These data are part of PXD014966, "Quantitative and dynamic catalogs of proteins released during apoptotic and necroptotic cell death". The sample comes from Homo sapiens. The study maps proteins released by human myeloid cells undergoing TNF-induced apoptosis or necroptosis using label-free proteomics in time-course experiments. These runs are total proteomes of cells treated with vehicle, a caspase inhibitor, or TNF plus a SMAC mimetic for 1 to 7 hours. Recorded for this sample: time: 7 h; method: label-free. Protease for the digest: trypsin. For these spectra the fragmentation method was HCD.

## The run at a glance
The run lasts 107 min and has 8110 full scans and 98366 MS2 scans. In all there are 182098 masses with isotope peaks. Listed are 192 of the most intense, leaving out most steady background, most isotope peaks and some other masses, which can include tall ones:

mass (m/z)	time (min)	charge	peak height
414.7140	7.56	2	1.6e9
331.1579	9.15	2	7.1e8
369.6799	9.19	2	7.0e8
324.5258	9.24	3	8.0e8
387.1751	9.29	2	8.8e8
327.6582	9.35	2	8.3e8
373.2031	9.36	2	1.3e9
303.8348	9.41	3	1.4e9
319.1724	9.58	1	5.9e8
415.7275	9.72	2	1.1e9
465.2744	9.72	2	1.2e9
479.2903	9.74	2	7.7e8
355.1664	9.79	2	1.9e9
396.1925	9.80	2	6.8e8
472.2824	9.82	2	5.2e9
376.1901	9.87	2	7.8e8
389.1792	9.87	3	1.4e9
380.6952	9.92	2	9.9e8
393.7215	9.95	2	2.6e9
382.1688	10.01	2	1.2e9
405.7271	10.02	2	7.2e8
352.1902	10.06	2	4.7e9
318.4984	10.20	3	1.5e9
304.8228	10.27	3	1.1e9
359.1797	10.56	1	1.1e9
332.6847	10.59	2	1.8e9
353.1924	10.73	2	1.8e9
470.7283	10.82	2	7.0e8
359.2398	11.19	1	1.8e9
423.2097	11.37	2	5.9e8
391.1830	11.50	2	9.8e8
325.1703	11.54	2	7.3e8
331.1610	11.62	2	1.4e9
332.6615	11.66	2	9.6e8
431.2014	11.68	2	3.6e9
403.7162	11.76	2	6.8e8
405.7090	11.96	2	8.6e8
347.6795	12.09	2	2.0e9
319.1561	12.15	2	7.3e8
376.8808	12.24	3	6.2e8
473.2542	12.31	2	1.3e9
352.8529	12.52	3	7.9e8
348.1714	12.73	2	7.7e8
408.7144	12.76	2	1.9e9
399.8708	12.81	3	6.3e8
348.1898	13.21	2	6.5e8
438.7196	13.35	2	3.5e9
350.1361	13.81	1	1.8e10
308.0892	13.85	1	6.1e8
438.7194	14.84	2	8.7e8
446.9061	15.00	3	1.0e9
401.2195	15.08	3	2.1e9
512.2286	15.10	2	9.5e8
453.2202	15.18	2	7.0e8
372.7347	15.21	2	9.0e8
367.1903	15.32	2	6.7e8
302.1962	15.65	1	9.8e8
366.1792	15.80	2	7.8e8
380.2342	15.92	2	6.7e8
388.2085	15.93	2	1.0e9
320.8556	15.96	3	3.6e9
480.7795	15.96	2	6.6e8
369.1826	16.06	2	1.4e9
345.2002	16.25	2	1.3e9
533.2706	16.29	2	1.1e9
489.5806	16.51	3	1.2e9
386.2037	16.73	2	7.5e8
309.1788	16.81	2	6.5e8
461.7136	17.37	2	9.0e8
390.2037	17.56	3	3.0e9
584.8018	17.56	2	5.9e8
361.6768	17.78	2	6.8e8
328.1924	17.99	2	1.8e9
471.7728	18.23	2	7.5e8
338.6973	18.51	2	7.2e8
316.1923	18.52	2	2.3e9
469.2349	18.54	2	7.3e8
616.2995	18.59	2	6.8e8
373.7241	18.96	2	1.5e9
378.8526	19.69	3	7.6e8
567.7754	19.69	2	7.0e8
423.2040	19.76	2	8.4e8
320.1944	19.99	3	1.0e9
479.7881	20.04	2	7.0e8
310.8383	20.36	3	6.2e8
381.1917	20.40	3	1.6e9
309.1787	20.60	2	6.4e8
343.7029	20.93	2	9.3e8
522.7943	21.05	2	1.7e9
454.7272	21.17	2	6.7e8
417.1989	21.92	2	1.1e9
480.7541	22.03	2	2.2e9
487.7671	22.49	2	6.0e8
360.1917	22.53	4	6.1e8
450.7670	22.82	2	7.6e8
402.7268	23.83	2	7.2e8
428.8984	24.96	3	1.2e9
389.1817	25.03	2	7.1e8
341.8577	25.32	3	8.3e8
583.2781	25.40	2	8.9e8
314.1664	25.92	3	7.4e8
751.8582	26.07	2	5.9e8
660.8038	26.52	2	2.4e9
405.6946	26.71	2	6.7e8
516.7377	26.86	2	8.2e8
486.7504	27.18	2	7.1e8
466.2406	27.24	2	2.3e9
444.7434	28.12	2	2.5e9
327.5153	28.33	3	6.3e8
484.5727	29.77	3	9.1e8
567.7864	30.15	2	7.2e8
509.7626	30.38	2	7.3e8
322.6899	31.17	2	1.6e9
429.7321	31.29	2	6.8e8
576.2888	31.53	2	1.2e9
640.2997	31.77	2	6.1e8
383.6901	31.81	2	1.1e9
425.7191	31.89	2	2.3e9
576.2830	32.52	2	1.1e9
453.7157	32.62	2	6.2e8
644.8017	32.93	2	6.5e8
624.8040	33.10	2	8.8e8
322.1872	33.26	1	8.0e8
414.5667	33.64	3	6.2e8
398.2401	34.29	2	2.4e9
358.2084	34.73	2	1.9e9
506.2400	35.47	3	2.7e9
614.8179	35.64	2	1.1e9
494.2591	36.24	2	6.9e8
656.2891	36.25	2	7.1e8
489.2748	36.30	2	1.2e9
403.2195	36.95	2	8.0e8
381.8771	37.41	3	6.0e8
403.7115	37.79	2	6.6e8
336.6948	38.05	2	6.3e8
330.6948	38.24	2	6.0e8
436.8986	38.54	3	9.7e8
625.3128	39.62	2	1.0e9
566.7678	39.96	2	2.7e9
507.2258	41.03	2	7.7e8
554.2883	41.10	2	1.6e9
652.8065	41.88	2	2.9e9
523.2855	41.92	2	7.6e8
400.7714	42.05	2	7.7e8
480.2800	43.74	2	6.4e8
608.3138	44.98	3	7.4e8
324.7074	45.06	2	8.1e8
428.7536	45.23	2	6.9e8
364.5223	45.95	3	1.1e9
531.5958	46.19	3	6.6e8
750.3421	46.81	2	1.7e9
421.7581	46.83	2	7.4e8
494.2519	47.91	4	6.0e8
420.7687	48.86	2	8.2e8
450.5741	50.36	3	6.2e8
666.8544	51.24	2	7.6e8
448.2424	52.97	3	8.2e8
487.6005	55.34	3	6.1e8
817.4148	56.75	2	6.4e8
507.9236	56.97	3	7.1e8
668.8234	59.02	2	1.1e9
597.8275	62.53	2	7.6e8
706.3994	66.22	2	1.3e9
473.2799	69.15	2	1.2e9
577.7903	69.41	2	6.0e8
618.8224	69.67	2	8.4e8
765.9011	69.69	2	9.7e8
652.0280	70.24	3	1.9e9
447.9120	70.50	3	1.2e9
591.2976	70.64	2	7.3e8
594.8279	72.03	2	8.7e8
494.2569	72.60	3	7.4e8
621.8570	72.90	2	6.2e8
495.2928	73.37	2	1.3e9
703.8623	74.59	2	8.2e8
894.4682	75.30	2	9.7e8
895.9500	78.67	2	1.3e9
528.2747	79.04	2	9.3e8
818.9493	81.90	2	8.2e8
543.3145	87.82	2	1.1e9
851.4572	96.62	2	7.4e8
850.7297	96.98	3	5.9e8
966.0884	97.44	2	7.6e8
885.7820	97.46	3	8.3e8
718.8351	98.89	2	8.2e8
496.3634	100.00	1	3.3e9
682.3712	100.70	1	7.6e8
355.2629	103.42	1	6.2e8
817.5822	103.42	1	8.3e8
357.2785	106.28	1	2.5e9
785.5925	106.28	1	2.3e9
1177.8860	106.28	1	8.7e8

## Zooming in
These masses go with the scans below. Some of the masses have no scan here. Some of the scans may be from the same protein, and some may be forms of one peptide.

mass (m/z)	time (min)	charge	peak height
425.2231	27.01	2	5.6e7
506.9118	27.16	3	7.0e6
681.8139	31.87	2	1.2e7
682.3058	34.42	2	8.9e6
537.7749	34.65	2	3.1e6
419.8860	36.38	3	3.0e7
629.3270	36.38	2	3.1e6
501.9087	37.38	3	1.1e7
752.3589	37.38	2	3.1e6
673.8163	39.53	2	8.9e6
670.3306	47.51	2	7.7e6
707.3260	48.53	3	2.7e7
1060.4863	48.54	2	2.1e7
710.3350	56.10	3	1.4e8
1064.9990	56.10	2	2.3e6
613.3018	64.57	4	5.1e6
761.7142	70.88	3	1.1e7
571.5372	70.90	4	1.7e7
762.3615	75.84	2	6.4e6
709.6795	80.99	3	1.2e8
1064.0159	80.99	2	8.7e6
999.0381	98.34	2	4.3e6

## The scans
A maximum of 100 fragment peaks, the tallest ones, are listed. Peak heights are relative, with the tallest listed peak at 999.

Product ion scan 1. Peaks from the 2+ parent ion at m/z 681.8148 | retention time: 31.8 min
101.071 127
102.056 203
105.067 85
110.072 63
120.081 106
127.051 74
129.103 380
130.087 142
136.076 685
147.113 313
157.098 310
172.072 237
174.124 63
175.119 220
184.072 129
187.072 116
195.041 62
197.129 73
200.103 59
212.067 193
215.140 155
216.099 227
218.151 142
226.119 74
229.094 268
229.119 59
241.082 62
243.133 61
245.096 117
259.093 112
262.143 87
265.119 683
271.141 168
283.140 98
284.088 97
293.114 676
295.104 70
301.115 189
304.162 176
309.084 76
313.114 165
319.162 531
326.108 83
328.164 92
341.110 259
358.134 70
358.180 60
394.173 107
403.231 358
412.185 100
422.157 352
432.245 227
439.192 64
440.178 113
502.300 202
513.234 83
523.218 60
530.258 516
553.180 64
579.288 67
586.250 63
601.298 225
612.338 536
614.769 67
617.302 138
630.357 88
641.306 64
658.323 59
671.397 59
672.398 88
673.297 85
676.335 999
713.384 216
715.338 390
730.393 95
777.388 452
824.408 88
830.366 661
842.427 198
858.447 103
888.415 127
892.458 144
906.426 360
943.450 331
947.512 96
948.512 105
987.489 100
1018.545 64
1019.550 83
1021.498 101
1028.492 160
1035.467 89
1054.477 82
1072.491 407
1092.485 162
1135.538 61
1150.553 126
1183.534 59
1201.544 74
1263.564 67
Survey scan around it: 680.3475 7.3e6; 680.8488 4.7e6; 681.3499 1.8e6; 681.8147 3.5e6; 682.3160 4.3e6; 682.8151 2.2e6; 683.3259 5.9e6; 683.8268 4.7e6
Matched peaks: {"imm(E)": 102.056, "a2": 129.103, "y1-NH3": 130.087, "y1": 147.113, "b2": 157.098, "int(GNG)": 229.094, "y2": 262.143, "b3": 271.141, "int(NGE)": 301.115, "y3": 319.162, "b4": 328.164, "int(GNGE)": 358.134, "int(PM(ox)I)": 358.180, "y4": 432.245, "b5-H2O": 439.192, "b5-NH3": 440.178, "y5": 579.288, "b6": 586.250, "y6-CH4SO": 612.338, "y6-H2O": 658.323, "precursor-NH3(2+)": 673.297, "y6": 676.335, "y7-CH4SO": 713.384, "y7": 777.388, "y8-CH4SO": 842.427, "y8-H2O": 888.415, "y8": 906.426, "y10-CH4SO": 1028.492, "y9": 1035.467, "y10": 1092.485, "y12": 1263.564}
Peptide call: VGNGEETPM(ox)IGDK
Match probability: 0.99

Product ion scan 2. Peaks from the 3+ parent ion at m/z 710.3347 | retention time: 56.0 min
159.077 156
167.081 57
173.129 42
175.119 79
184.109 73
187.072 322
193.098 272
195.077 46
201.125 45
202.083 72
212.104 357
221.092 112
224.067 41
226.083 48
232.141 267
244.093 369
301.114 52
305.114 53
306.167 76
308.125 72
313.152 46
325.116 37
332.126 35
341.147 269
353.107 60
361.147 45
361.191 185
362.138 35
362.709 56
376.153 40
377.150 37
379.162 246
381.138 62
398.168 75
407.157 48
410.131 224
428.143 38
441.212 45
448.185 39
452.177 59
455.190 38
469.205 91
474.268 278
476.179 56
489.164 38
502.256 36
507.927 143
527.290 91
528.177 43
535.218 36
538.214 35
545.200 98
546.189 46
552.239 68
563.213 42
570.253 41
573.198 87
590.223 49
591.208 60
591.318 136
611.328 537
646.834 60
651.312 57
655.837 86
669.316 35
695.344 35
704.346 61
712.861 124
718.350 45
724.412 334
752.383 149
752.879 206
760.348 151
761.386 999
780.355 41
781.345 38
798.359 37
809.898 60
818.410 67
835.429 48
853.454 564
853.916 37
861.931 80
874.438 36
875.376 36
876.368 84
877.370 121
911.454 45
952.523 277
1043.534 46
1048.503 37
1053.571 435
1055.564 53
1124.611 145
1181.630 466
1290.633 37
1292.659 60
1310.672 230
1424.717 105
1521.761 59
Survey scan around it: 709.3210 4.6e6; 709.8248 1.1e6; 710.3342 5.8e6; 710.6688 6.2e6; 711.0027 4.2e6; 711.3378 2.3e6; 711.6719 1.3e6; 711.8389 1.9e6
Matched peaks: {"a2": 159.077, "int(TV-CO)": 173.129, "y1": 175.119, "int(NP-CO)": 184.109, "b2": 187.072, "int(GY-CO)": 193.098, "int(TV)": 201.125, "int(SN)": 202.083, "int(NP)": 212.104, "int(GY)": 221.092, "b3-H2O": 226.083, "y2": 232.141, "b3": 244.093, "int(NEG)": 301.114, "y5(2+)": 306.167, "int(GYS)": 308.125, "int(PNE)": 341.147, "y6(2+)": 362.709, "a4": 379.162, "int(PNEG)": 398.168, "b4": 407.157, "int(NPNE)": 455.190, "int(PNEGA)": 469.205, "y4": 474.268, "b5-H2O": 476.179, "y9(2+)": 527.290, "int(PNEGAT)": 570.253, "b6-H2O": 590.223, "b6-NH3": 591.208, "y11(2+)": 591.318, "y5": 611.328, "y12-H2O(2+)": 646.834, "y12(2+)": 655.837, "y13-NH3(2+)": 704.346, "y13(2+)": 712.861, "y6": 724.412, "y14-H2O(2+)": 752.383, "y14-NH3(2+)": 752.879, "y14(2+)": 761.386, "y15-NH3(2+)": 809.898, "y15(2+)": 818.410, "y7": 853.454, "y16(2+)": 861.931, "y8": 952.523, "y9": 1053.571, "y10": 1124.611, "y11": 1181.630, "y12-H2O": 1292.659, "y12": 1310.672, "y13": 1424.717, "y14": 1521.761}
Peptide call: GEGYSNPNEGATVEIHLEGR
Match probability: 0.99

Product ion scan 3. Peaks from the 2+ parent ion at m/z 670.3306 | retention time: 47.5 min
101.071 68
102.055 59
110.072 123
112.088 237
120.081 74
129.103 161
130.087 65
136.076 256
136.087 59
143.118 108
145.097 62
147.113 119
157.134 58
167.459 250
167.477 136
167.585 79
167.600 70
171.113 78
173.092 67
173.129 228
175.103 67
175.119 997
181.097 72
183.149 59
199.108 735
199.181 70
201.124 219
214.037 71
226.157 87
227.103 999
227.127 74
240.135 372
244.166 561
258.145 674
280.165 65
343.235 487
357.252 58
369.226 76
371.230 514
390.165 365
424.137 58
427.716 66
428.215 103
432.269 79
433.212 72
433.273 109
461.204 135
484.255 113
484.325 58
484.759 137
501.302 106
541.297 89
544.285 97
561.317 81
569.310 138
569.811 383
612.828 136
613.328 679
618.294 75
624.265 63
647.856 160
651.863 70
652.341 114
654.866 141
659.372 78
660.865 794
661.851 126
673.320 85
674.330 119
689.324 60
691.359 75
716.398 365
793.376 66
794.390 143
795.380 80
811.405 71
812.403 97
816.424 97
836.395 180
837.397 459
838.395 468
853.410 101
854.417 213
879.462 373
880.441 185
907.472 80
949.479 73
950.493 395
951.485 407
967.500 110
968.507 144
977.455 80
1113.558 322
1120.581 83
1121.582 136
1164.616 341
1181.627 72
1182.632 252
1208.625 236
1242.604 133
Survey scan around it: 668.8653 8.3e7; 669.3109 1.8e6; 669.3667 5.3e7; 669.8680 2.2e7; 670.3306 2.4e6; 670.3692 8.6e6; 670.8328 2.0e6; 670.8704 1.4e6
Matched peaks: {"imm(E)": 102.055, "y1-H2O": 129.103, "y1-NH3": 130.087, "imm(Y)": 136.076, "y1": 147.113, "a2": 199.108, "y2-H2O": 226.157, "b2": 227.103, "int(GSL-H2O)": 240.135, "y2": 244.166, "int(GSL)": 258.145, "y3": 357.252, "b3": 390.165, "a4": 433.212, "b4": 461.204, "y5": 501.302, "b5": 624.265, "y7": 659.372, "y8": 716.398, "y9": 879.462, "y10": 950.493, "y11": 1113.558, "y12": 1242.604}
Peptide call: PEYAYGSAGSLPK
Match probability: 0.99

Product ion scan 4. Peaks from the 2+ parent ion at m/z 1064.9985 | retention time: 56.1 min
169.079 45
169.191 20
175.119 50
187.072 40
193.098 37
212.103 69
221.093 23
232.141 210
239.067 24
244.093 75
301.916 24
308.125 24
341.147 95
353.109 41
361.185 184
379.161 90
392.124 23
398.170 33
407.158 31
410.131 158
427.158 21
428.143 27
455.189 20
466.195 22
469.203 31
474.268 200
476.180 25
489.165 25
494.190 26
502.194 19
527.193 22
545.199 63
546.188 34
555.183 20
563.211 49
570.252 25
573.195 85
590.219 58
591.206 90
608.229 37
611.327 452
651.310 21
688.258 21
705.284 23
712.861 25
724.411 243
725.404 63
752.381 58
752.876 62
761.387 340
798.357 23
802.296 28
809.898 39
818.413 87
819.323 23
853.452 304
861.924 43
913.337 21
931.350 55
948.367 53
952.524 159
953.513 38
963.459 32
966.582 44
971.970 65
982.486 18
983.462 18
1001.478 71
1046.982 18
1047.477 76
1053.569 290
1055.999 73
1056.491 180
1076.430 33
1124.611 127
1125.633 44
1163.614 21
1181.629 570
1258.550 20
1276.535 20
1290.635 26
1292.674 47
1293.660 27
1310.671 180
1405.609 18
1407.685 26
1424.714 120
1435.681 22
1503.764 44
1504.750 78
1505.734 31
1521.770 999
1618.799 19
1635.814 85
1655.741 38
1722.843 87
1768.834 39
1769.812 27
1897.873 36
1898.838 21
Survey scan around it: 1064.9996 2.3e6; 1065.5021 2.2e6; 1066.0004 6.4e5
The same neutral mass as scan 2, in a different charge state and at about the same time. Shared peaks include scan 2's y11, y12, y13, y13(2+), y14, y14(2+), y15(2+) and y16(2+).
Matched peaks: {"y1": 175.119, "b2": 187.072, "int(GY-CO)": 193.098, "int(NP)": 212.103, "int(GY)": 221.093, "y2": 232.141, "b3": 244.093, "int(GYS)": 308.125, "int(PNE)": 341.147, "y3": 361.185, "a4": 379.161, "int(PNEG)": 398.170, "b4": 407.158, "int(NPNE)": 455.189, "a5": 466.195, "int(PNEGA)": 469.203, "y4": 474.268, "b5-H2O": 476.180, "b5": 494.190, "int(PNEGAT)": 570.252, "b6-H2O": 590.219, "b6-NH3": 591.206, "b6": 608.229, "y5": 611.327, "b7-NH3": 688.258, "b7": 705.284, "y13(2+)": 712.861, "y6": 724.411, "y14-H2O(2+)": 752.381, "y14-NH3(2+)": 752.876, "y14(2+)": 761.387, "b8-NH3": 802.296, "y15-NH3(2+)": 809.898, "y15(2+)": 818.413, "b8": 819.323, "y7": 853.452, "y16(2+)": 861.924, "b9-NH3": 931.350, "b9": 948.367, "y8": 952.524, "y18-NH3(2+)": 963.459, "y18(2+)": 971.970, "y9": 1053.569, "precursor-H2O(2+)": 1055.999, "precursor-NH3(2+)": 1056.491, "b11": 1076.430, "y10": 1124.611, "y11-H2O": 1163.614, "y11": 1181.629, "b13-H2O": 1258.550, "b13": 1276.535, "y12-H2O": 1292.674, "y12-NH3": 1293.660, "y12": 1310.671, "y13-NH3": 1407.685, "y13": 1424.714, "y14-H2O": 1503.764, "y14-NH3": 1504.750, "y14": 1521.770, "y15-NH3": 1618.799, "y15": 1635.814, "b16": 1655.741, "y16": 1722.843, "b17": 1768.834, "b18": 1897.873}
Peptide call: GEGYSNPNEGATVEIHLEGR
Match probability: 0.99

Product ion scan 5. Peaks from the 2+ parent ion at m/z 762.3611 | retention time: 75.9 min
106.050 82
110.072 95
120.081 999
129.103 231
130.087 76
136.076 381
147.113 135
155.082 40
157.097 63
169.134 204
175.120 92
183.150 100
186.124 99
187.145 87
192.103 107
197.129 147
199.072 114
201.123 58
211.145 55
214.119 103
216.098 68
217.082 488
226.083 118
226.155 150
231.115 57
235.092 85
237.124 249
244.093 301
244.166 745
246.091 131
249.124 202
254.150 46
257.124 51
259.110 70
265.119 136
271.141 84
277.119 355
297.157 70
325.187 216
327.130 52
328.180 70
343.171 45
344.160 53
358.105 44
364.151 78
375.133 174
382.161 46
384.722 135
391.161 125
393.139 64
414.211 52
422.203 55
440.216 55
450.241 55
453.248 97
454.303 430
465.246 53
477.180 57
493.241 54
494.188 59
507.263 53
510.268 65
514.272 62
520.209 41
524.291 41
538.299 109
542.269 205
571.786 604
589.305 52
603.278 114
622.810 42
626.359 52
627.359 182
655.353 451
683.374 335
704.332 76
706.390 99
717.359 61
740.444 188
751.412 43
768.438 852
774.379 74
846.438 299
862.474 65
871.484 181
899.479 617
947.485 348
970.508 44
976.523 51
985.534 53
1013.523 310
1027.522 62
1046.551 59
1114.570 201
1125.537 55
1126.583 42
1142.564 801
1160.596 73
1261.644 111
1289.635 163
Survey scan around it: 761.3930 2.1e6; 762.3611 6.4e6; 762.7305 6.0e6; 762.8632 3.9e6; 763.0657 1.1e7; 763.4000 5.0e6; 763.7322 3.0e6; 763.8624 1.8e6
Matched peaks: {"y1": 106.050, "imm(F)": 120.081, "y2-H2O": 217.082, "y2": 235.092, "b6(2+)": 328.180, "b3": 343.171, "y3-H2O": 364.151, "int(MNE)": 375.133, "y3": 382.161, "b7(2+)": 384.722, "int(NEF)": 391.161, "b4": 414.211, "b8(2+)": 450.241, "b9(2+)": 507.263, "a5": 514.272, "int(NEFE)": 520.209, "b5": 542.269, "b10(2+)": 571.786, "a6": 627.359, "b6": 655.353, "a7": 740.444, "b7-NH3": 751.412, "b7": 768.438, "a8": 871.484, "b8": 899.479, "b9": 1013.523, "a10": 1114.570, "b10-NH3": 1125.537, "b10": 1142.564, "a11": 1261.644, "b11": 1289.635}
Peptide call: RGEAQLLMNEFES
Match probability: 0.99

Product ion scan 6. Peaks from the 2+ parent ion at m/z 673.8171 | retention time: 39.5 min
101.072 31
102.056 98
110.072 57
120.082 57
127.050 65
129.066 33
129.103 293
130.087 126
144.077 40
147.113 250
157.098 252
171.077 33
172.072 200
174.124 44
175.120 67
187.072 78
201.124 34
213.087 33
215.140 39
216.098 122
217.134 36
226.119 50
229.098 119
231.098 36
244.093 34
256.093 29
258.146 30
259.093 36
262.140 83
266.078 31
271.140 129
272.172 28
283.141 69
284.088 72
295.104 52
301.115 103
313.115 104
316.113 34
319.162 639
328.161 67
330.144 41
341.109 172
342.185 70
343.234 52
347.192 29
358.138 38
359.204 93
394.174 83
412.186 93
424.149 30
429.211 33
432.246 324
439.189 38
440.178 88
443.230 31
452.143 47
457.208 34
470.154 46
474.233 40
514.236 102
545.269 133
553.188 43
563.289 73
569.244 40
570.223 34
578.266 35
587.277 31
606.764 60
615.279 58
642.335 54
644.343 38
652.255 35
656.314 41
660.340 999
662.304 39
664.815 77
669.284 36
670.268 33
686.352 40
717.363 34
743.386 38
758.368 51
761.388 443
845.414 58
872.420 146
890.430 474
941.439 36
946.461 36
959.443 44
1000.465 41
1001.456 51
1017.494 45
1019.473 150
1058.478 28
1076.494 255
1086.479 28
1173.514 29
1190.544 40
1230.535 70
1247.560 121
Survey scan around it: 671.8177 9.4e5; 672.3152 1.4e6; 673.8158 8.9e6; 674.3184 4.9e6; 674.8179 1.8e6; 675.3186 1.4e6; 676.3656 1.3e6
Relative to scan 1, the neutral mass is about 16.00 Da lighter. Recurring here: that scan's b2, b3, b4, y1, y2, y3 and y4. Shifted by that mass: scan 1's y5 to 563.289, y6 to 660.340, y7 to 761.388, y8 to 890.430, y9 to 1019.473.
Matched peaks: {"imm(E)": 102.056, "a2": 129.103, "y1-NH3": 130.087, "int(GN-CO)": 144.077, "y1": 147.113, "b2": 157.098, "int(GN)": 172.072, "int(GE)": 187.072, "int(ET-H2O)": 213.087, "int(ET)": 231.098, "int(EE)": 259.093, "y2": 262.140, "b3": 271.140, "int(NGE)": 301.115, "int(GEE)": 316.113, "y3": 319.162, "b4": 328.161, "int(PMI)": 342.185, "int(GNGE)": 358.138, "a5": 429.211, "y4": 432.246, "b5-NH3": 440.178, "int(TPMI)": 443.230, "b5": 457.208, "int(PMIGD)": 514.236, "y5": 563.289, "y12-H2O(2+)": 615.279, "y6-H2O": 642.335, "y6": 660.340, "precursor-H2O(2+)": 664.815, "b7-H2O": 669.284, "b7-NH3": 670.268, "y7": 761.388, "y8-H2O": 872.420, "y8": 890.430, "y9-H2O": 1001.456, "y9": 1019.473, "y10-H2O": 1058.478, "y10": 1076.494, "y11-NH3": 1173.514, "y11": 1190.544, "y12-NH3": 1230.535, "y12": 1247.560}
Peptide call: VGNGEETPMIGDK
Match probability: 0.99

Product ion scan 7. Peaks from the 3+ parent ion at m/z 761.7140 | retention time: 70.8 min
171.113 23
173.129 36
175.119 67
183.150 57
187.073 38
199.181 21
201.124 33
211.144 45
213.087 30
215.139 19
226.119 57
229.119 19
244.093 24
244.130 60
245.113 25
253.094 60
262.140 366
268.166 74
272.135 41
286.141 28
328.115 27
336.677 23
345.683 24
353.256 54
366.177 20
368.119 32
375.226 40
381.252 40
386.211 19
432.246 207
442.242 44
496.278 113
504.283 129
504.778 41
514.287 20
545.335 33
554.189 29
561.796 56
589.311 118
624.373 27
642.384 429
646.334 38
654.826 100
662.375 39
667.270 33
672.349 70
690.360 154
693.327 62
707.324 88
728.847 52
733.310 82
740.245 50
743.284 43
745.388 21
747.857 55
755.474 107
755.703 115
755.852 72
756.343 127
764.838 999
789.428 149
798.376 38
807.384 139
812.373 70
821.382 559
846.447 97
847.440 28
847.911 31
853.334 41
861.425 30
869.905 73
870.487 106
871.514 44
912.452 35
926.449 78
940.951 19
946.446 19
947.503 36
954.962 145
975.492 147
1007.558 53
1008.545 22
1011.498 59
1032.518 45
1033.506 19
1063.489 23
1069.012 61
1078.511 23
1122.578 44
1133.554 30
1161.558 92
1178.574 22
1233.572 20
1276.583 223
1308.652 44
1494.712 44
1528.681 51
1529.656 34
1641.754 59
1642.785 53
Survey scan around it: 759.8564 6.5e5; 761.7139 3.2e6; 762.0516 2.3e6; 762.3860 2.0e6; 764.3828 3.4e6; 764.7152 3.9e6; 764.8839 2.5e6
Matched peaks: {"int(VA)": 171.113, "int(TV-CO)": 173.129, "int(IP-CO)": 183.150, "int(GE)": 187.073, "int(TV)": 201.124, "int(IP)": 211.144, "int(DI)": 229.119, "int(GEG)": 244.093, "y2-H2O": 244.130, "y2-NH3": 245.113, "int(DH)": 253.094, "y2": 262.140, "int(PIG)": 268.166, "b2": 272.135, "int(DVA)": 286.141, "b6-H2O(2+)": 336.677, "b6(2+)": 345.683, "int(HDI)": 366.177, "int(DHD)": 368.119, "y3": 375.226, "int(IPIG)": 381.252, "b7-H2O(2+)": 386.211, "y4": 432.246, "b4": 442.242, "int(PIGID)": 496.278, "y9(2+)": 504.283, "y5": 545.335, "y10(2+)": 561.796, "b5": 589.311, "y6-H2O": 624.373, "y6": 642.384, "y12(2+)": 654.826, "b6-H2O": 672.349, "b6": 690.360, "b13(2+)": 707.324, "y14(2+)": 747.857, "y7": 755.474, "precursor-H2O(3+)": 755.703, "b14(2+)": 764.838, "b7": 789.428, "b15-H2O(2+)": 812.373, "b15(2+)": 821.382, "b8": 846.447, "y16(2+)": 847.911, "b16(2+)": 869.905, "y8": 870.487, "y17-H2O(2+)": 912.452, "b17(2+)": 926.449, "b18-NH3(2+)": 946.446, "a9": 947.503, "b18(2+)": 954.962, "b9": 975.492, "y9": 1007.558, "b19(2+)": 1011.498, "b10": 1032.518, "b20(2+)": 1069.012, "y10": 1122.578, "a11": 1133.554, "b11": 1161.558, "b12": 1276.583, "y12": 1308.652, "y14": 1494.712, "b14": 1528.681, "b15": 1641.754}
Peptide call: RDVAFTVGEGEDHDIPIGIDK
Match probability: 0.99

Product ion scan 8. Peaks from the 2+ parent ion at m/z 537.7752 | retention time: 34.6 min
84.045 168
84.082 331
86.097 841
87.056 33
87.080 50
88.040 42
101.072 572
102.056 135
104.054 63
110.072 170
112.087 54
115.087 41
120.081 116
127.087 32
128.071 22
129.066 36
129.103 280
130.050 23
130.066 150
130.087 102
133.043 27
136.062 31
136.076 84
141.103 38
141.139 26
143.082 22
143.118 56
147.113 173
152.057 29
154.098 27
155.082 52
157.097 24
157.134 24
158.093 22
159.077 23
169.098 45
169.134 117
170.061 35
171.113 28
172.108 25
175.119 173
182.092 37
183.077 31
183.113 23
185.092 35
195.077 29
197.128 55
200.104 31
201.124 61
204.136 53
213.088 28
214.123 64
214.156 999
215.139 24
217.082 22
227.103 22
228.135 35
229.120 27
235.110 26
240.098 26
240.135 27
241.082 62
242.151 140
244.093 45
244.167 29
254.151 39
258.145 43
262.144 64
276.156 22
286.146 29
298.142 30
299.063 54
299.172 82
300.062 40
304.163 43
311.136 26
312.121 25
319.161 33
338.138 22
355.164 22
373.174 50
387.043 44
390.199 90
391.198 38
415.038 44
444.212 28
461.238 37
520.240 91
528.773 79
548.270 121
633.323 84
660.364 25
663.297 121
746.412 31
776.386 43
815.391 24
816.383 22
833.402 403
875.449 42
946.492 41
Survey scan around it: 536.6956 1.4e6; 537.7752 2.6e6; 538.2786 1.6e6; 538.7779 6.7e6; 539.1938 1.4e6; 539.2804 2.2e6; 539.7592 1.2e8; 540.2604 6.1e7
Matched peaks: {"imm(E-H2O)": 84.045, "imm(K-NH3)": 84.082, "imm(L/I)": 86.097, "imm(N)": 87.056, "imm(D)": 88.040, "a1": 101.072, "imm(E)": 102.056, "b1": 129.066, "y1-H2O": 129.103, "y1-NH3": 130.087, "int(LG-CO)": 143.118, "y1": 147.113, "int(SA)": 159.077, "int(LG)": 171.113, "int(LD-CO)": 201.124, "a2": 214.156, "int(LD)": 229.120, "b2": 242.151, "int(NE)": 244.093, "y2-H2O": 258.145, "y2": 276.156, "b3": 299.172, "y3-NH3": 373.174, "y3": 390.199, "y4-NH3": 444.212, "y4": 461.238, "precursor-H2O(2+)": 528.773, "y5": 548.270, "y6": 663.297, "y7": 776.386, "y8-H2O": 815.391, "y8-NH3": 816.383, "y8": 833.402, "y9": 946.492}
Peptide call: (cam)-ALGLDSANEK
Match probability: 0.85

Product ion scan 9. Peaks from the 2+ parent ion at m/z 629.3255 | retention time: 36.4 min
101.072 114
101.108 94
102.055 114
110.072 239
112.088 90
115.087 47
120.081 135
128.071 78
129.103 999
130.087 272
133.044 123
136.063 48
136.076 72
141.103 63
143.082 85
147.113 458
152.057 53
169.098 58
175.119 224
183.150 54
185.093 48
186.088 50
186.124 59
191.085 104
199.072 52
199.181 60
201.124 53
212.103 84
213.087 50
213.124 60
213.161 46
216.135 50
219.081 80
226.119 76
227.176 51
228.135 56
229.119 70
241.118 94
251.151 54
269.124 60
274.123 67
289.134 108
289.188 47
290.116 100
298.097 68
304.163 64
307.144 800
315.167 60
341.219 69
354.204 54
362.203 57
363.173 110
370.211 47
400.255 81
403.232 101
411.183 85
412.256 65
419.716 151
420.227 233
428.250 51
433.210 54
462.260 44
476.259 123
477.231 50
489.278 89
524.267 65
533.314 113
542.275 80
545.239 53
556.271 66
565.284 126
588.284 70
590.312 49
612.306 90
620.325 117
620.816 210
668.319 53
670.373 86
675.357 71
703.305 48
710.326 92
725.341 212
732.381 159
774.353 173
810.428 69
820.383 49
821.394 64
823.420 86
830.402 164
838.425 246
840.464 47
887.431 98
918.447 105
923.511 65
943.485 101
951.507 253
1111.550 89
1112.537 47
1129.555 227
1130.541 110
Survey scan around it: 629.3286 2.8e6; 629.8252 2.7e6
Matched peaks: {"a1": 101.108, "imm(E)": 102.055, "imm(H)": 110.072, "y1-H2O": 129.103, "y1-NH3": 130.087, "imm(C(cam))": 133.044, "y1": 147.113, "b2-NH3": 169.098, "b2": 186.124, "int(LL-CO)": 199.181, "int(LL)": 227.176, "int(HL)": 251.151, "int(IC(cam))": 274.123, "y2-H2O": 289.134, "y2-NH3": 290.116, "int(C(cam)H)": 298.097, "y2": 307.144, "b3": 315.167, "b6(2+)": 363.173, "a4": 400.255, "int(IC(cam)H)": 411.183, "b7(2+)": 419.716, "y3": 420.227, "b4": 428.250, "b8(2+)": 476.259, "int(IC(cam)HL)": 524.267, "y4": 533.314, "b9(2+)": 556.271, "y9(2+)": 565.284, "b5": 588.284, "precursor-H2O(2+)": 620.325, "precursor-NH3(2+)": 620.816, "y5": 670.373, "b6": 725.341, "a7": 810.428, "b7-NH3": 821.394, "y6": 830.402, "b7": 838.425, "a8": 923.511, "y7": 943.485, "b8": 951.507, "b9": 1111.550, "y9-NH3": 1112.537, "y9": 1129.555}
Peptide call: KGEIC(cam)HLLC(cam)K
Match probability: 0.99

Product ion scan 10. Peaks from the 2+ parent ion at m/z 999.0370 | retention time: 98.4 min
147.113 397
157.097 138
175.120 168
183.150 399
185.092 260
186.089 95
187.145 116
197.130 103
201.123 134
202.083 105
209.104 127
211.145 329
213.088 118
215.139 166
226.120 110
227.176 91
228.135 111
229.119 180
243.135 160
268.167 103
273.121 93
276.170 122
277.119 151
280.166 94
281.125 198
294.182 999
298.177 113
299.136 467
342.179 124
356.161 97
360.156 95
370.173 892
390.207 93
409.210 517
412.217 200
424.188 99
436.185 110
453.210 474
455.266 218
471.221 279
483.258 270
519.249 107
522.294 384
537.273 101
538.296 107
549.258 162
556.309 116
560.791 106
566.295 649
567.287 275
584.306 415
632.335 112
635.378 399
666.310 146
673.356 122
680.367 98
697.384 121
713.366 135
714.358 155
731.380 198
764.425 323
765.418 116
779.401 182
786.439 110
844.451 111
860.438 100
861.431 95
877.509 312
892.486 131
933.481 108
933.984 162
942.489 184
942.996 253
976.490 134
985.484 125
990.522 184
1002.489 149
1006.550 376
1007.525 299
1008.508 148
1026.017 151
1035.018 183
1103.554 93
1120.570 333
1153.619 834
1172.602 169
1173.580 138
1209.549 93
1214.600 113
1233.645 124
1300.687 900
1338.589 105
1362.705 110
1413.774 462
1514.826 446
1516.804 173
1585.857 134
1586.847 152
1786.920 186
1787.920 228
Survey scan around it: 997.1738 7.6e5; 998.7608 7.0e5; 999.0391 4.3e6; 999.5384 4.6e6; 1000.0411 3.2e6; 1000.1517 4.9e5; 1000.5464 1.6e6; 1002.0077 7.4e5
Matched peaks: {"y1": 147.113, "int(PS-CO)": 157.097, "a2": 183.150, "int(PS)": 185.092, "int(NA)": 186.089, "int(TL-CO)": 187.145, "int(TL-H2O)": 197.130, "int(LD-CO)": 201.123, "int(SN)": 202.083, "b2": 211.145, "int(TL)": 215.139, "int(LL)": 227.176, "int(LD)": 229.119, "int(EI)": 243.135, "int(SNA)": 273.121, "y2-H2O": 276.170, "int(FE)": 277.119, "b3-H2O": 280.166, "int(PSN-H2O)": 281.125, "y2": 294.182, "b3": 298.177, "int(PSN)": 299.136, "int(PSNA)": 370.173, "y3": 409.210, "b4": 412.217, "int(FFE)": 424.188, "a5": 455.266, "int(PSNAT)": 471.221, "b5": 483.258, "int(FEIE)": 519.249, "y4": 522.294, "int(LFFE)": 537.273, "a6": 556.309, "b6-H2O": 566.295, "b6": 584.306, "y5": 635.378, "b7-NH3": 680.367, "b7": 697.384, "y6": 764.425, "y7": 877.509, "y16-NH3(2+)": 933.984, "y16(2+)": 942.489, "y16(2+) M+1": 942.996, "precursor-NH3(2+)": 990.522, "y8": 1006.550, "b10-NH3": 1103.554, "b10": 1120.570, "y9": 1153.619, "b11": 1233.645, "y10": 1300.687, "b12": 1362.705, "y11": 1413.774, "y12": 1514.826, "y13": 1585.857, "y13 M+1": 1586.847, "y15": 1786.920, "y15 M+1": 1787.920}
Peptide call: IPSNATLFFEIELLDFK
Match probability: 0.99

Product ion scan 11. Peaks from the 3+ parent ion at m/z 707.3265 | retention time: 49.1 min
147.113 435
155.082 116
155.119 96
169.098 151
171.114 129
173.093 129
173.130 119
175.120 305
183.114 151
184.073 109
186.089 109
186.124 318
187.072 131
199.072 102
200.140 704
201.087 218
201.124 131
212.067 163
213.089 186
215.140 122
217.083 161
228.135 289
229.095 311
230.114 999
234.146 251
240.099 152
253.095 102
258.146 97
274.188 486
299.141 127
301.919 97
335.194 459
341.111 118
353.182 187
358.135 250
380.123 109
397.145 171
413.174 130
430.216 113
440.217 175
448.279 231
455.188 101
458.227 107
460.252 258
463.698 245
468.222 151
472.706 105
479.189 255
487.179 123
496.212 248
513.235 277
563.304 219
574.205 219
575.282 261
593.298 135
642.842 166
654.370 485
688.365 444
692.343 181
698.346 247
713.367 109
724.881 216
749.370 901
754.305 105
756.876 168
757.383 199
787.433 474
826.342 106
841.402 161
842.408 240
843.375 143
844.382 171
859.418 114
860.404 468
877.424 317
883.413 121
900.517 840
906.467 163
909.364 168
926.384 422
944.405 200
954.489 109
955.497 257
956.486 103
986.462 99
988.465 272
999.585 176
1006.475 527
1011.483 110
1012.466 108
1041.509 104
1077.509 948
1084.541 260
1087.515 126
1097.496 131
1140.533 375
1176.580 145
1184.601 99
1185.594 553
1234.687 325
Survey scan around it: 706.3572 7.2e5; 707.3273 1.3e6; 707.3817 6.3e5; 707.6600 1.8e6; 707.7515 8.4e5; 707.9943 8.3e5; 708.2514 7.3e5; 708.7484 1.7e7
Matched peaks: {"y1": 147.113, "b2-NH3": 212.067, "b2": 229.095, "y2": 234.146, "y3": 335.194, "b3-NH3": 341.111, "b3": 358.135, "y8-H2O(2+)": 430.216, "y4": 448.279, "b4": 487.179, "y5": 563.304, "b5": 574.205, "y6": 692.343, "y7": 749.370, "b7-H2O": 754.305, "y8-H2O": 859.418, "y8-NH3": 860.404, "y8": 877.424, "b9-H2O": 926.384, "b9": 944.405, "y9-H2O": 988.465, "y9": 1006.475, "y10": 1077.509, "y11": 1176.580}
Peptide call: NNEESPTATVAEQGEDITSK
Match probability: 0.99

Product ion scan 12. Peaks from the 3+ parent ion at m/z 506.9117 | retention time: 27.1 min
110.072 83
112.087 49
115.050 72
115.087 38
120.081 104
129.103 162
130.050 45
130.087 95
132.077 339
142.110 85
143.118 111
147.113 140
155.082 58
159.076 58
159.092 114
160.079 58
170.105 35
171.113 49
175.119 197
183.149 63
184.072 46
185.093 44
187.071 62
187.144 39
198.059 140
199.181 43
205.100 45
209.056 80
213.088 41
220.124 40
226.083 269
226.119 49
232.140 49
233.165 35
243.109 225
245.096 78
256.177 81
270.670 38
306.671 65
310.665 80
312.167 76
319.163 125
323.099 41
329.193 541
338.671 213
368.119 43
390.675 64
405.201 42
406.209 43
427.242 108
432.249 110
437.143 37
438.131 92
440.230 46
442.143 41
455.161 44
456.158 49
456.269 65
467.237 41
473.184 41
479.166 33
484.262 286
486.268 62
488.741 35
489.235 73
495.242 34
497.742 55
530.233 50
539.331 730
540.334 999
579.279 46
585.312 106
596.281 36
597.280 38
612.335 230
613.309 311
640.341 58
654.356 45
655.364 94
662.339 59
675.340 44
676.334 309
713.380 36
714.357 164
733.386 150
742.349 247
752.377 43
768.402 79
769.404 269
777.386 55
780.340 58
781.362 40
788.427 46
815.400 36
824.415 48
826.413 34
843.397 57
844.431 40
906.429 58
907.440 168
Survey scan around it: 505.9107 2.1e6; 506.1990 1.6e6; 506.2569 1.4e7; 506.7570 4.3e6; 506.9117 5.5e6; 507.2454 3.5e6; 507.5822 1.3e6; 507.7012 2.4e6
Against scan 1, the neutral mass is about 156.10 Da heavier. Shared peaks include scan 1's y1, y3, y4, y5, y6, y7 and y8. Shifted by that mass: scan 1's b3 to 427.242 (b4 here), b4 to 484.262 (b5 here), b6 to 742.349 (b7 here).
Matched peaks: {"imm(R-NH3)": 112.087, "y1-H2O": 129.103, "y1-NH3": 130.087, "y1": 147.113, "b2": 256.177, "y6-CH4SO(2+)": 306.671, "y3": 319.163, "y6(2+)": 338.671, "b4": 427.242, "y4": 432.249, "a5": 456.269, "b5-NH3": 467.237, "b5": 484.262, "int(PM(ox)IGD)": 530.233, "y5": 579.279, "a6": 585.312, "b6-NH3": 596.281, "y6-CH4SO": 612.335, "b6": 613.309, "y6": 676.334, "y7-CH4SO": 713.380, "a7": 714.357, "b7": 742.349, "y7": 777.386, "a8": 815.400, "b8": 843.397, "y8": 906.429}
Peptide call: RVGNGEETPM(ox)IGDK
Match probability: 0.99
Likely interfering peptide: NQNDPLPGR [z=2] - y1 175.119, y2 232.140, b2 243.109, y3 329.193, y5 539.331, y6 654.356, y7 768.402

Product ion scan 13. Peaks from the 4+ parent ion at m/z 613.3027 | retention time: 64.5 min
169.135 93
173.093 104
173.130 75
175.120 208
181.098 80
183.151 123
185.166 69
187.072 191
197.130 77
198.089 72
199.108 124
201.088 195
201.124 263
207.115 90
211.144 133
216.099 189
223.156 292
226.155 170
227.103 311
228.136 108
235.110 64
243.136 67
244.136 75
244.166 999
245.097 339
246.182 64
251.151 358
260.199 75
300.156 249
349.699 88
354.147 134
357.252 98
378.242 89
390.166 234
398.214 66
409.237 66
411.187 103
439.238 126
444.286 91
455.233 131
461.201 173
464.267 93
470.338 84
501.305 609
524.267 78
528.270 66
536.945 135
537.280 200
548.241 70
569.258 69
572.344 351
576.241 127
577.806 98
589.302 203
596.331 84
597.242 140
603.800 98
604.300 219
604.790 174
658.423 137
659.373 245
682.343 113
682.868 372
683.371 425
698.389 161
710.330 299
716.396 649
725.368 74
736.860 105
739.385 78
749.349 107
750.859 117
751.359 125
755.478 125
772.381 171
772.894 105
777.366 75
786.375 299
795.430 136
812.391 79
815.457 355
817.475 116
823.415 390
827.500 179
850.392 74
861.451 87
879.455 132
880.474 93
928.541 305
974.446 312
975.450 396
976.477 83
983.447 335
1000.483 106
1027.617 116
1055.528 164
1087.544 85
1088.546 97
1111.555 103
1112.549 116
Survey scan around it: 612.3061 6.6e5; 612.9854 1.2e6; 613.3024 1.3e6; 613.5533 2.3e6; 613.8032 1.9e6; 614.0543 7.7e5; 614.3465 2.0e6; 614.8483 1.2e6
Against scan 3, the neutral mass is about 1110.54 Da heavier. Shared peaks include that scan's y2, y3, y5, y7, y8 and y9.
Matched peaks: {"b2": 187.072, "int(GSA-H2O)": 198.089, "int(GSA)": 216.099, "y2-H2O": 226.155, "y2": 244.166, "b3": 300.156, "y8-H2O(2+)": 349.699, "y3": 357.252, "int(PEY)": 390.166, "y4": 444.286, "int(PEYA)": 461.201, "y5": 501.305, "int(IC(cam)HL)": 524.267, "y6": 572.344, "b5": 597.242, "y7": 659.373, "y8-H2O": 698.389, "b6": 710.330, "y8": 716.396, "y14-H2O(2+)": 725.368, "b12(2+)": 750.859, "b12(2+) M+1": 751.359, "b13-H2O(2+)": 777.366, "b13(2+)": 786.375, "b7": 823.415, "y9-H2O": 861.451, "y9": 879.455, "b17(2+)": 975.450, "b8": 983.447, "b9": 1111.555, "b9 M+1": 1112.549}
Peptide call: GEIC(cam)HLLC(cam)KPEYAYGSAGSLPK
Match probability: 0.99

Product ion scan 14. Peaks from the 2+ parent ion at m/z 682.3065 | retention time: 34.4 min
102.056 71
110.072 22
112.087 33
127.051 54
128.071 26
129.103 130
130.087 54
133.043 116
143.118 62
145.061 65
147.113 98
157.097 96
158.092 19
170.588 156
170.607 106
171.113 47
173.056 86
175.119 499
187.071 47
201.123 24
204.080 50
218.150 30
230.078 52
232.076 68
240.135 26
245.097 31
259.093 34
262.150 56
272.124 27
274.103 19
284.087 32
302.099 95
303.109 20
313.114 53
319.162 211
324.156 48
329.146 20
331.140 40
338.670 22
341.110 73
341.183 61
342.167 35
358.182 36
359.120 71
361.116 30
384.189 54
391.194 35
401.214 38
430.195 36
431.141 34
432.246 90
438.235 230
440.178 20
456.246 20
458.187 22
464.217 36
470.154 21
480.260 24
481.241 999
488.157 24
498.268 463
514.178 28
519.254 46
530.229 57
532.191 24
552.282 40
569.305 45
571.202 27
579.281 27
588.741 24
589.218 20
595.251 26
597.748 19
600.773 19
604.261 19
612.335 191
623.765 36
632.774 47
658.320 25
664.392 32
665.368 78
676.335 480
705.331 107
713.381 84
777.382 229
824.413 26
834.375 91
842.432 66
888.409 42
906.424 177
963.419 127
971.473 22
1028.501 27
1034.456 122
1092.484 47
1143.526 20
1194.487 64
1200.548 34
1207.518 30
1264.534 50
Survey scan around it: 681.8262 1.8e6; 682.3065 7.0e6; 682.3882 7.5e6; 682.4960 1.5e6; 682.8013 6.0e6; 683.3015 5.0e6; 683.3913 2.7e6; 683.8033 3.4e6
Relative to scan 1, the neutral mass is about 0.98 Da heavier. Recurring here: scan 1's y1, y3, y4, y5, y6, y7, y8 and y10. Moved by the same mass: that scan's b3 to 272.124, b4 to 329.146, y12 to 1264.534.
Matched peaks: {"imm(E)": 102.056, "a2": 129.103, "y1-NH3": 130.087, "y1": 147.113, "b2": 157.097, "int(GN(deam)G)": 230.078, "b3": 272.124, "int(N(deam)GE-H2O)": 284.087, "int(N(deam)GE)": 302.099, "y3": 319.162, "b4": 329.146, "y6(2+)": 338.670, "int(PM(ox)I)": 358.182, "int(GN(deam)GE)": 359.120, "a5": 430.195, "int(N(deam)GEE)": 431.141, "y4": 432.246, "b5-H2O": 440.178, "b5": 458.187, "int(PM(ox)IGD)": 530.229, "y5": 579.281, "y11-H2O(2+)": 595.251, "y12-CH4SO(2+)": 600.773, "y11(2+)": 604.261, "y6-CH4SO": 612.335, "y12-H2O(2+)": 623.765, "y12(2+)": 632.774, "y6-H2O": 658.320, "y6": 676.335, "y7-CH4SO": 713.381, "y7": 777.382, "y8-CH4SO": 842.432, "y8-H2O": 888.409, "y8": 906.424, "y9-CH4SO": 971.473, "y10": 1092.484, "y11": 1207.518, "y12": 1264.534}
Peptide call: VGN(deam)GEETPM(ox)IGDK
Match probability: 0.99

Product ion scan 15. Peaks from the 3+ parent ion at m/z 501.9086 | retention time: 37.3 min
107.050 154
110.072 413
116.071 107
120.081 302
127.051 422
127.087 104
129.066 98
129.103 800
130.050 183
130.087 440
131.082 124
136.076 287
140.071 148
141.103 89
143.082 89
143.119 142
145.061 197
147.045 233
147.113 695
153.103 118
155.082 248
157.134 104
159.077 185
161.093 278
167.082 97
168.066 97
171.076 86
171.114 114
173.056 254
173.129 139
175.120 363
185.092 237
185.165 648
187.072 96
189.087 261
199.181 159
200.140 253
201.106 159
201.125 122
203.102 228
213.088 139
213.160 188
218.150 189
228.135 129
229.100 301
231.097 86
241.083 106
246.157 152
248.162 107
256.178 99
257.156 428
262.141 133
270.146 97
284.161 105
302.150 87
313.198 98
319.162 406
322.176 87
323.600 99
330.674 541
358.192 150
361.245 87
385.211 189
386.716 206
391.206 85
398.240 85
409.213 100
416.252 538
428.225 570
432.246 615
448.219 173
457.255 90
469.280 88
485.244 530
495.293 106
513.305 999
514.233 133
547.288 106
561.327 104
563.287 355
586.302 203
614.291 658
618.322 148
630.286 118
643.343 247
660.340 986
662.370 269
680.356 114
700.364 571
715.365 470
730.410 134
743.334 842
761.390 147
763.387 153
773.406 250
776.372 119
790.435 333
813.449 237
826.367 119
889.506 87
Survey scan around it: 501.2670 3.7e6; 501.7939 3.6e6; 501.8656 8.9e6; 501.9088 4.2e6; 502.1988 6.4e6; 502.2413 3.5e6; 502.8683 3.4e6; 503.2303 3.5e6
Compared with scan 12, the neutral mass is about 15.01 Da lighter. The peaks in common include that scan's b2, y1, y3 and y4.
Matched peaks: {"y1-H2O": 129.103, "y1-NH3": 130.087, "y1": 147.113, "b2": 256.178, "y2": 262.141, "b3": 313.198, "y3": 319.162, "y6(2+)": 330.674, "b4": 428.225, "y4": 432.246, "a5": 457.255, "b5": 485.244, "int(PMIGD)": 514.233, "y5": 563.287, "b6": 614.291, "y6": 660.340, "b7": 743.334, "y7": 761.390, "b8-H2O": 826.367}
Peptide call: RVGN(deam)GEETPMIGDK
Match probability: 0.99

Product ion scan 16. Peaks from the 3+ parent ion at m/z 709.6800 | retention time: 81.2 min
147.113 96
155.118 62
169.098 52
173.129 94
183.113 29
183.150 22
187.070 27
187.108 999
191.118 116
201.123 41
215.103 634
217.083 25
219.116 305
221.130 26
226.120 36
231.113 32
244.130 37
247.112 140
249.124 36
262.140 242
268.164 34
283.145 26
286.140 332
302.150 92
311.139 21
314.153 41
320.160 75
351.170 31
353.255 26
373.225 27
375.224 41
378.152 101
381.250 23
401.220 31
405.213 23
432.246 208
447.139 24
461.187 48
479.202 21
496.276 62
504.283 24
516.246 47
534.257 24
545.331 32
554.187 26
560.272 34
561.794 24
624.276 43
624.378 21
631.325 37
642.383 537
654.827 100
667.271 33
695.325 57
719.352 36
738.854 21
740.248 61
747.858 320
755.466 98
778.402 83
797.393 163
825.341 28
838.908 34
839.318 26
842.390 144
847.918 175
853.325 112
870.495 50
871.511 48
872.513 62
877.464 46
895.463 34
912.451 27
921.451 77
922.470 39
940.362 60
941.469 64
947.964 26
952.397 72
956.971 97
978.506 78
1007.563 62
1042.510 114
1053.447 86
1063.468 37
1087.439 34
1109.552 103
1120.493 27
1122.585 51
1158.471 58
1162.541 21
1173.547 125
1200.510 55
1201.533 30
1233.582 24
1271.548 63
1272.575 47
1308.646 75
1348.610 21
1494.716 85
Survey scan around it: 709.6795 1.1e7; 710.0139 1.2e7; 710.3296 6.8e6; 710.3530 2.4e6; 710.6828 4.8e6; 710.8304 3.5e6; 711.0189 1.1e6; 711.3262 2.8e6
Against scan 7, this peptide measures about 156.10 Da lighter. Shared peaks include that scan's y9(2+), y10, y10(2+), y12, y12(2+), y14, y14(2+) and y16(2+). Shifted by that mass: that scan's b4 to 286.140 (b3 here), b6 to 534.257 (b5 here).
Matched peaks: {"y1": 147.113, "int(TV-CO)": 173.129, "int(TV-H2O)": 183.113, "int(GE)": 187.070, "a2": 187.108, "int(TV)": 201.123, "b2": 215.103, "int(FT-CO)": 221.130, "int(FT-H2O)": 231.113, "y2-H2O": 244.130, "int(FT)": 249.124, "y2": 262.140, "b3": 286.140, "int(AFT-H2O)": 302.150, "int(AFT)": 320.160, "y3": 375.224, "int(IPIG)": 381.250, "int(FTVG)": 405.213, "y4": 432.246, "int(PIGID)": 496.276, "y9(2+)": 504.283, "b5-H2O": 516.246, "b5": 534.257, "y5": 545.331, "y10(2+)": 561.794, "y6-H2O": 624.378, "y6": 642.383, "y12(2+)": 654.827, "y13(2+)": 719.352, "y14-H2O(2+)": 738.854, "y14(2+)": 747.858, "y7": 755.466, "y15(2+)": 797.393, "y16-H2O(2+)": 838.908, "y16(2+)": 847.918, "y8": 870.495, "y17-H2O(2+)": 912.451, "y17(2+)": 921.451, "y18-H2O(2+)": 947.964, "y18(2+)": 956.971, "y9": 1007.563, "y10": 1122.585, "y12": 1308.646, "y14": 1494.716}
Peptide call: DVAFTVGEGEDHDIPIGIDK
Match probability: 0.99
Likely interfering peptide: M(ox)VMTVFAC(cam)LM(ox)GK [z=2] - b2 247.112, y3 351.170, b3 378.152, b4 479.202, y6 695.325, y7 842.390, y9 1042.510, y10 1173.547

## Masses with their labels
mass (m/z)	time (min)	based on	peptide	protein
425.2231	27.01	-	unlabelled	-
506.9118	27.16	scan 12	RVGNGEETPM(ox)IGDK	FKBP5
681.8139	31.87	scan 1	VGNGEETPM(ox)IGDK	FKBP5
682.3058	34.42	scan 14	VGN(deam)GEETPM(ox)IGDK	FKBP5
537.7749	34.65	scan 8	(cam)-ALGLDSANEK	FKBP5
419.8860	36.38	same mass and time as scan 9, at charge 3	KGEIC(cam)HLLC(cam)K	FKBP5
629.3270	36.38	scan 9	KGEIC(cam)HLLC(cam)K	FKBP5
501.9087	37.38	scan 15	RVGN(deam)GEETPMIGDK	FKBP5
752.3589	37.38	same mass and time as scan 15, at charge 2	RVGN(deam)GEETPMIGDK	FKBP5
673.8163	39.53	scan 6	VGNGEETPMIGDK	FKBP5
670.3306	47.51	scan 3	PEYAYGSAGSLPK	FKBP5
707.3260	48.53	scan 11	NNEESPTATVAEQGEDITSK	FKBP5
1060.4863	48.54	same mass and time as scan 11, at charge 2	NNEESPTATVAEQGEDITSK	FKBP5
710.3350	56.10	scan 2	GEGYSNPNEGATVEIHLEGR	FKBP5
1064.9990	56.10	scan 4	GEGYSNPNEGATVEIHLEGR	FKBP5
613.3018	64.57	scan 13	GEIC(cam)HLLC(cam)KPEYAYGSAGSLPK	FKBP5
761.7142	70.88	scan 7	RDVAFTVGEGEDHDIPIGIDK	FKBP5
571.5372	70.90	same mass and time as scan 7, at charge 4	RDVAFTVGEGEDHDIPIGIDK	FKBP5
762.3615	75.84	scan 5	RGEAQLLMNEFES	FKBP5
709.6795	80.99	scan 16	DVAFTVGEGEDHDIPIGIDK	FKBP5
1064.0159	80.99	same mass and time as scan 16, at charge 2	DVAFTVGEGEDHDIPIGIDK	FKBP5
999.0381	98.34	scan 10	IPSNATLFFEIELLDFK	FKBP5

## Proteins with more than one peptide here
- Scans 1, 2, 3, 4, 5, 6, 7, 8, 9, 10, 11, 12, 13, 14, 15 and 16: 12 peptides of Peptidyl-prolyl cis-trans isomerase FKBP5 (FKBP5, Q13451). These scans cover residues 9-28, 39-52, 99-138, 156-175, 184-204, 343-352 and 357-369 of its 457 residues.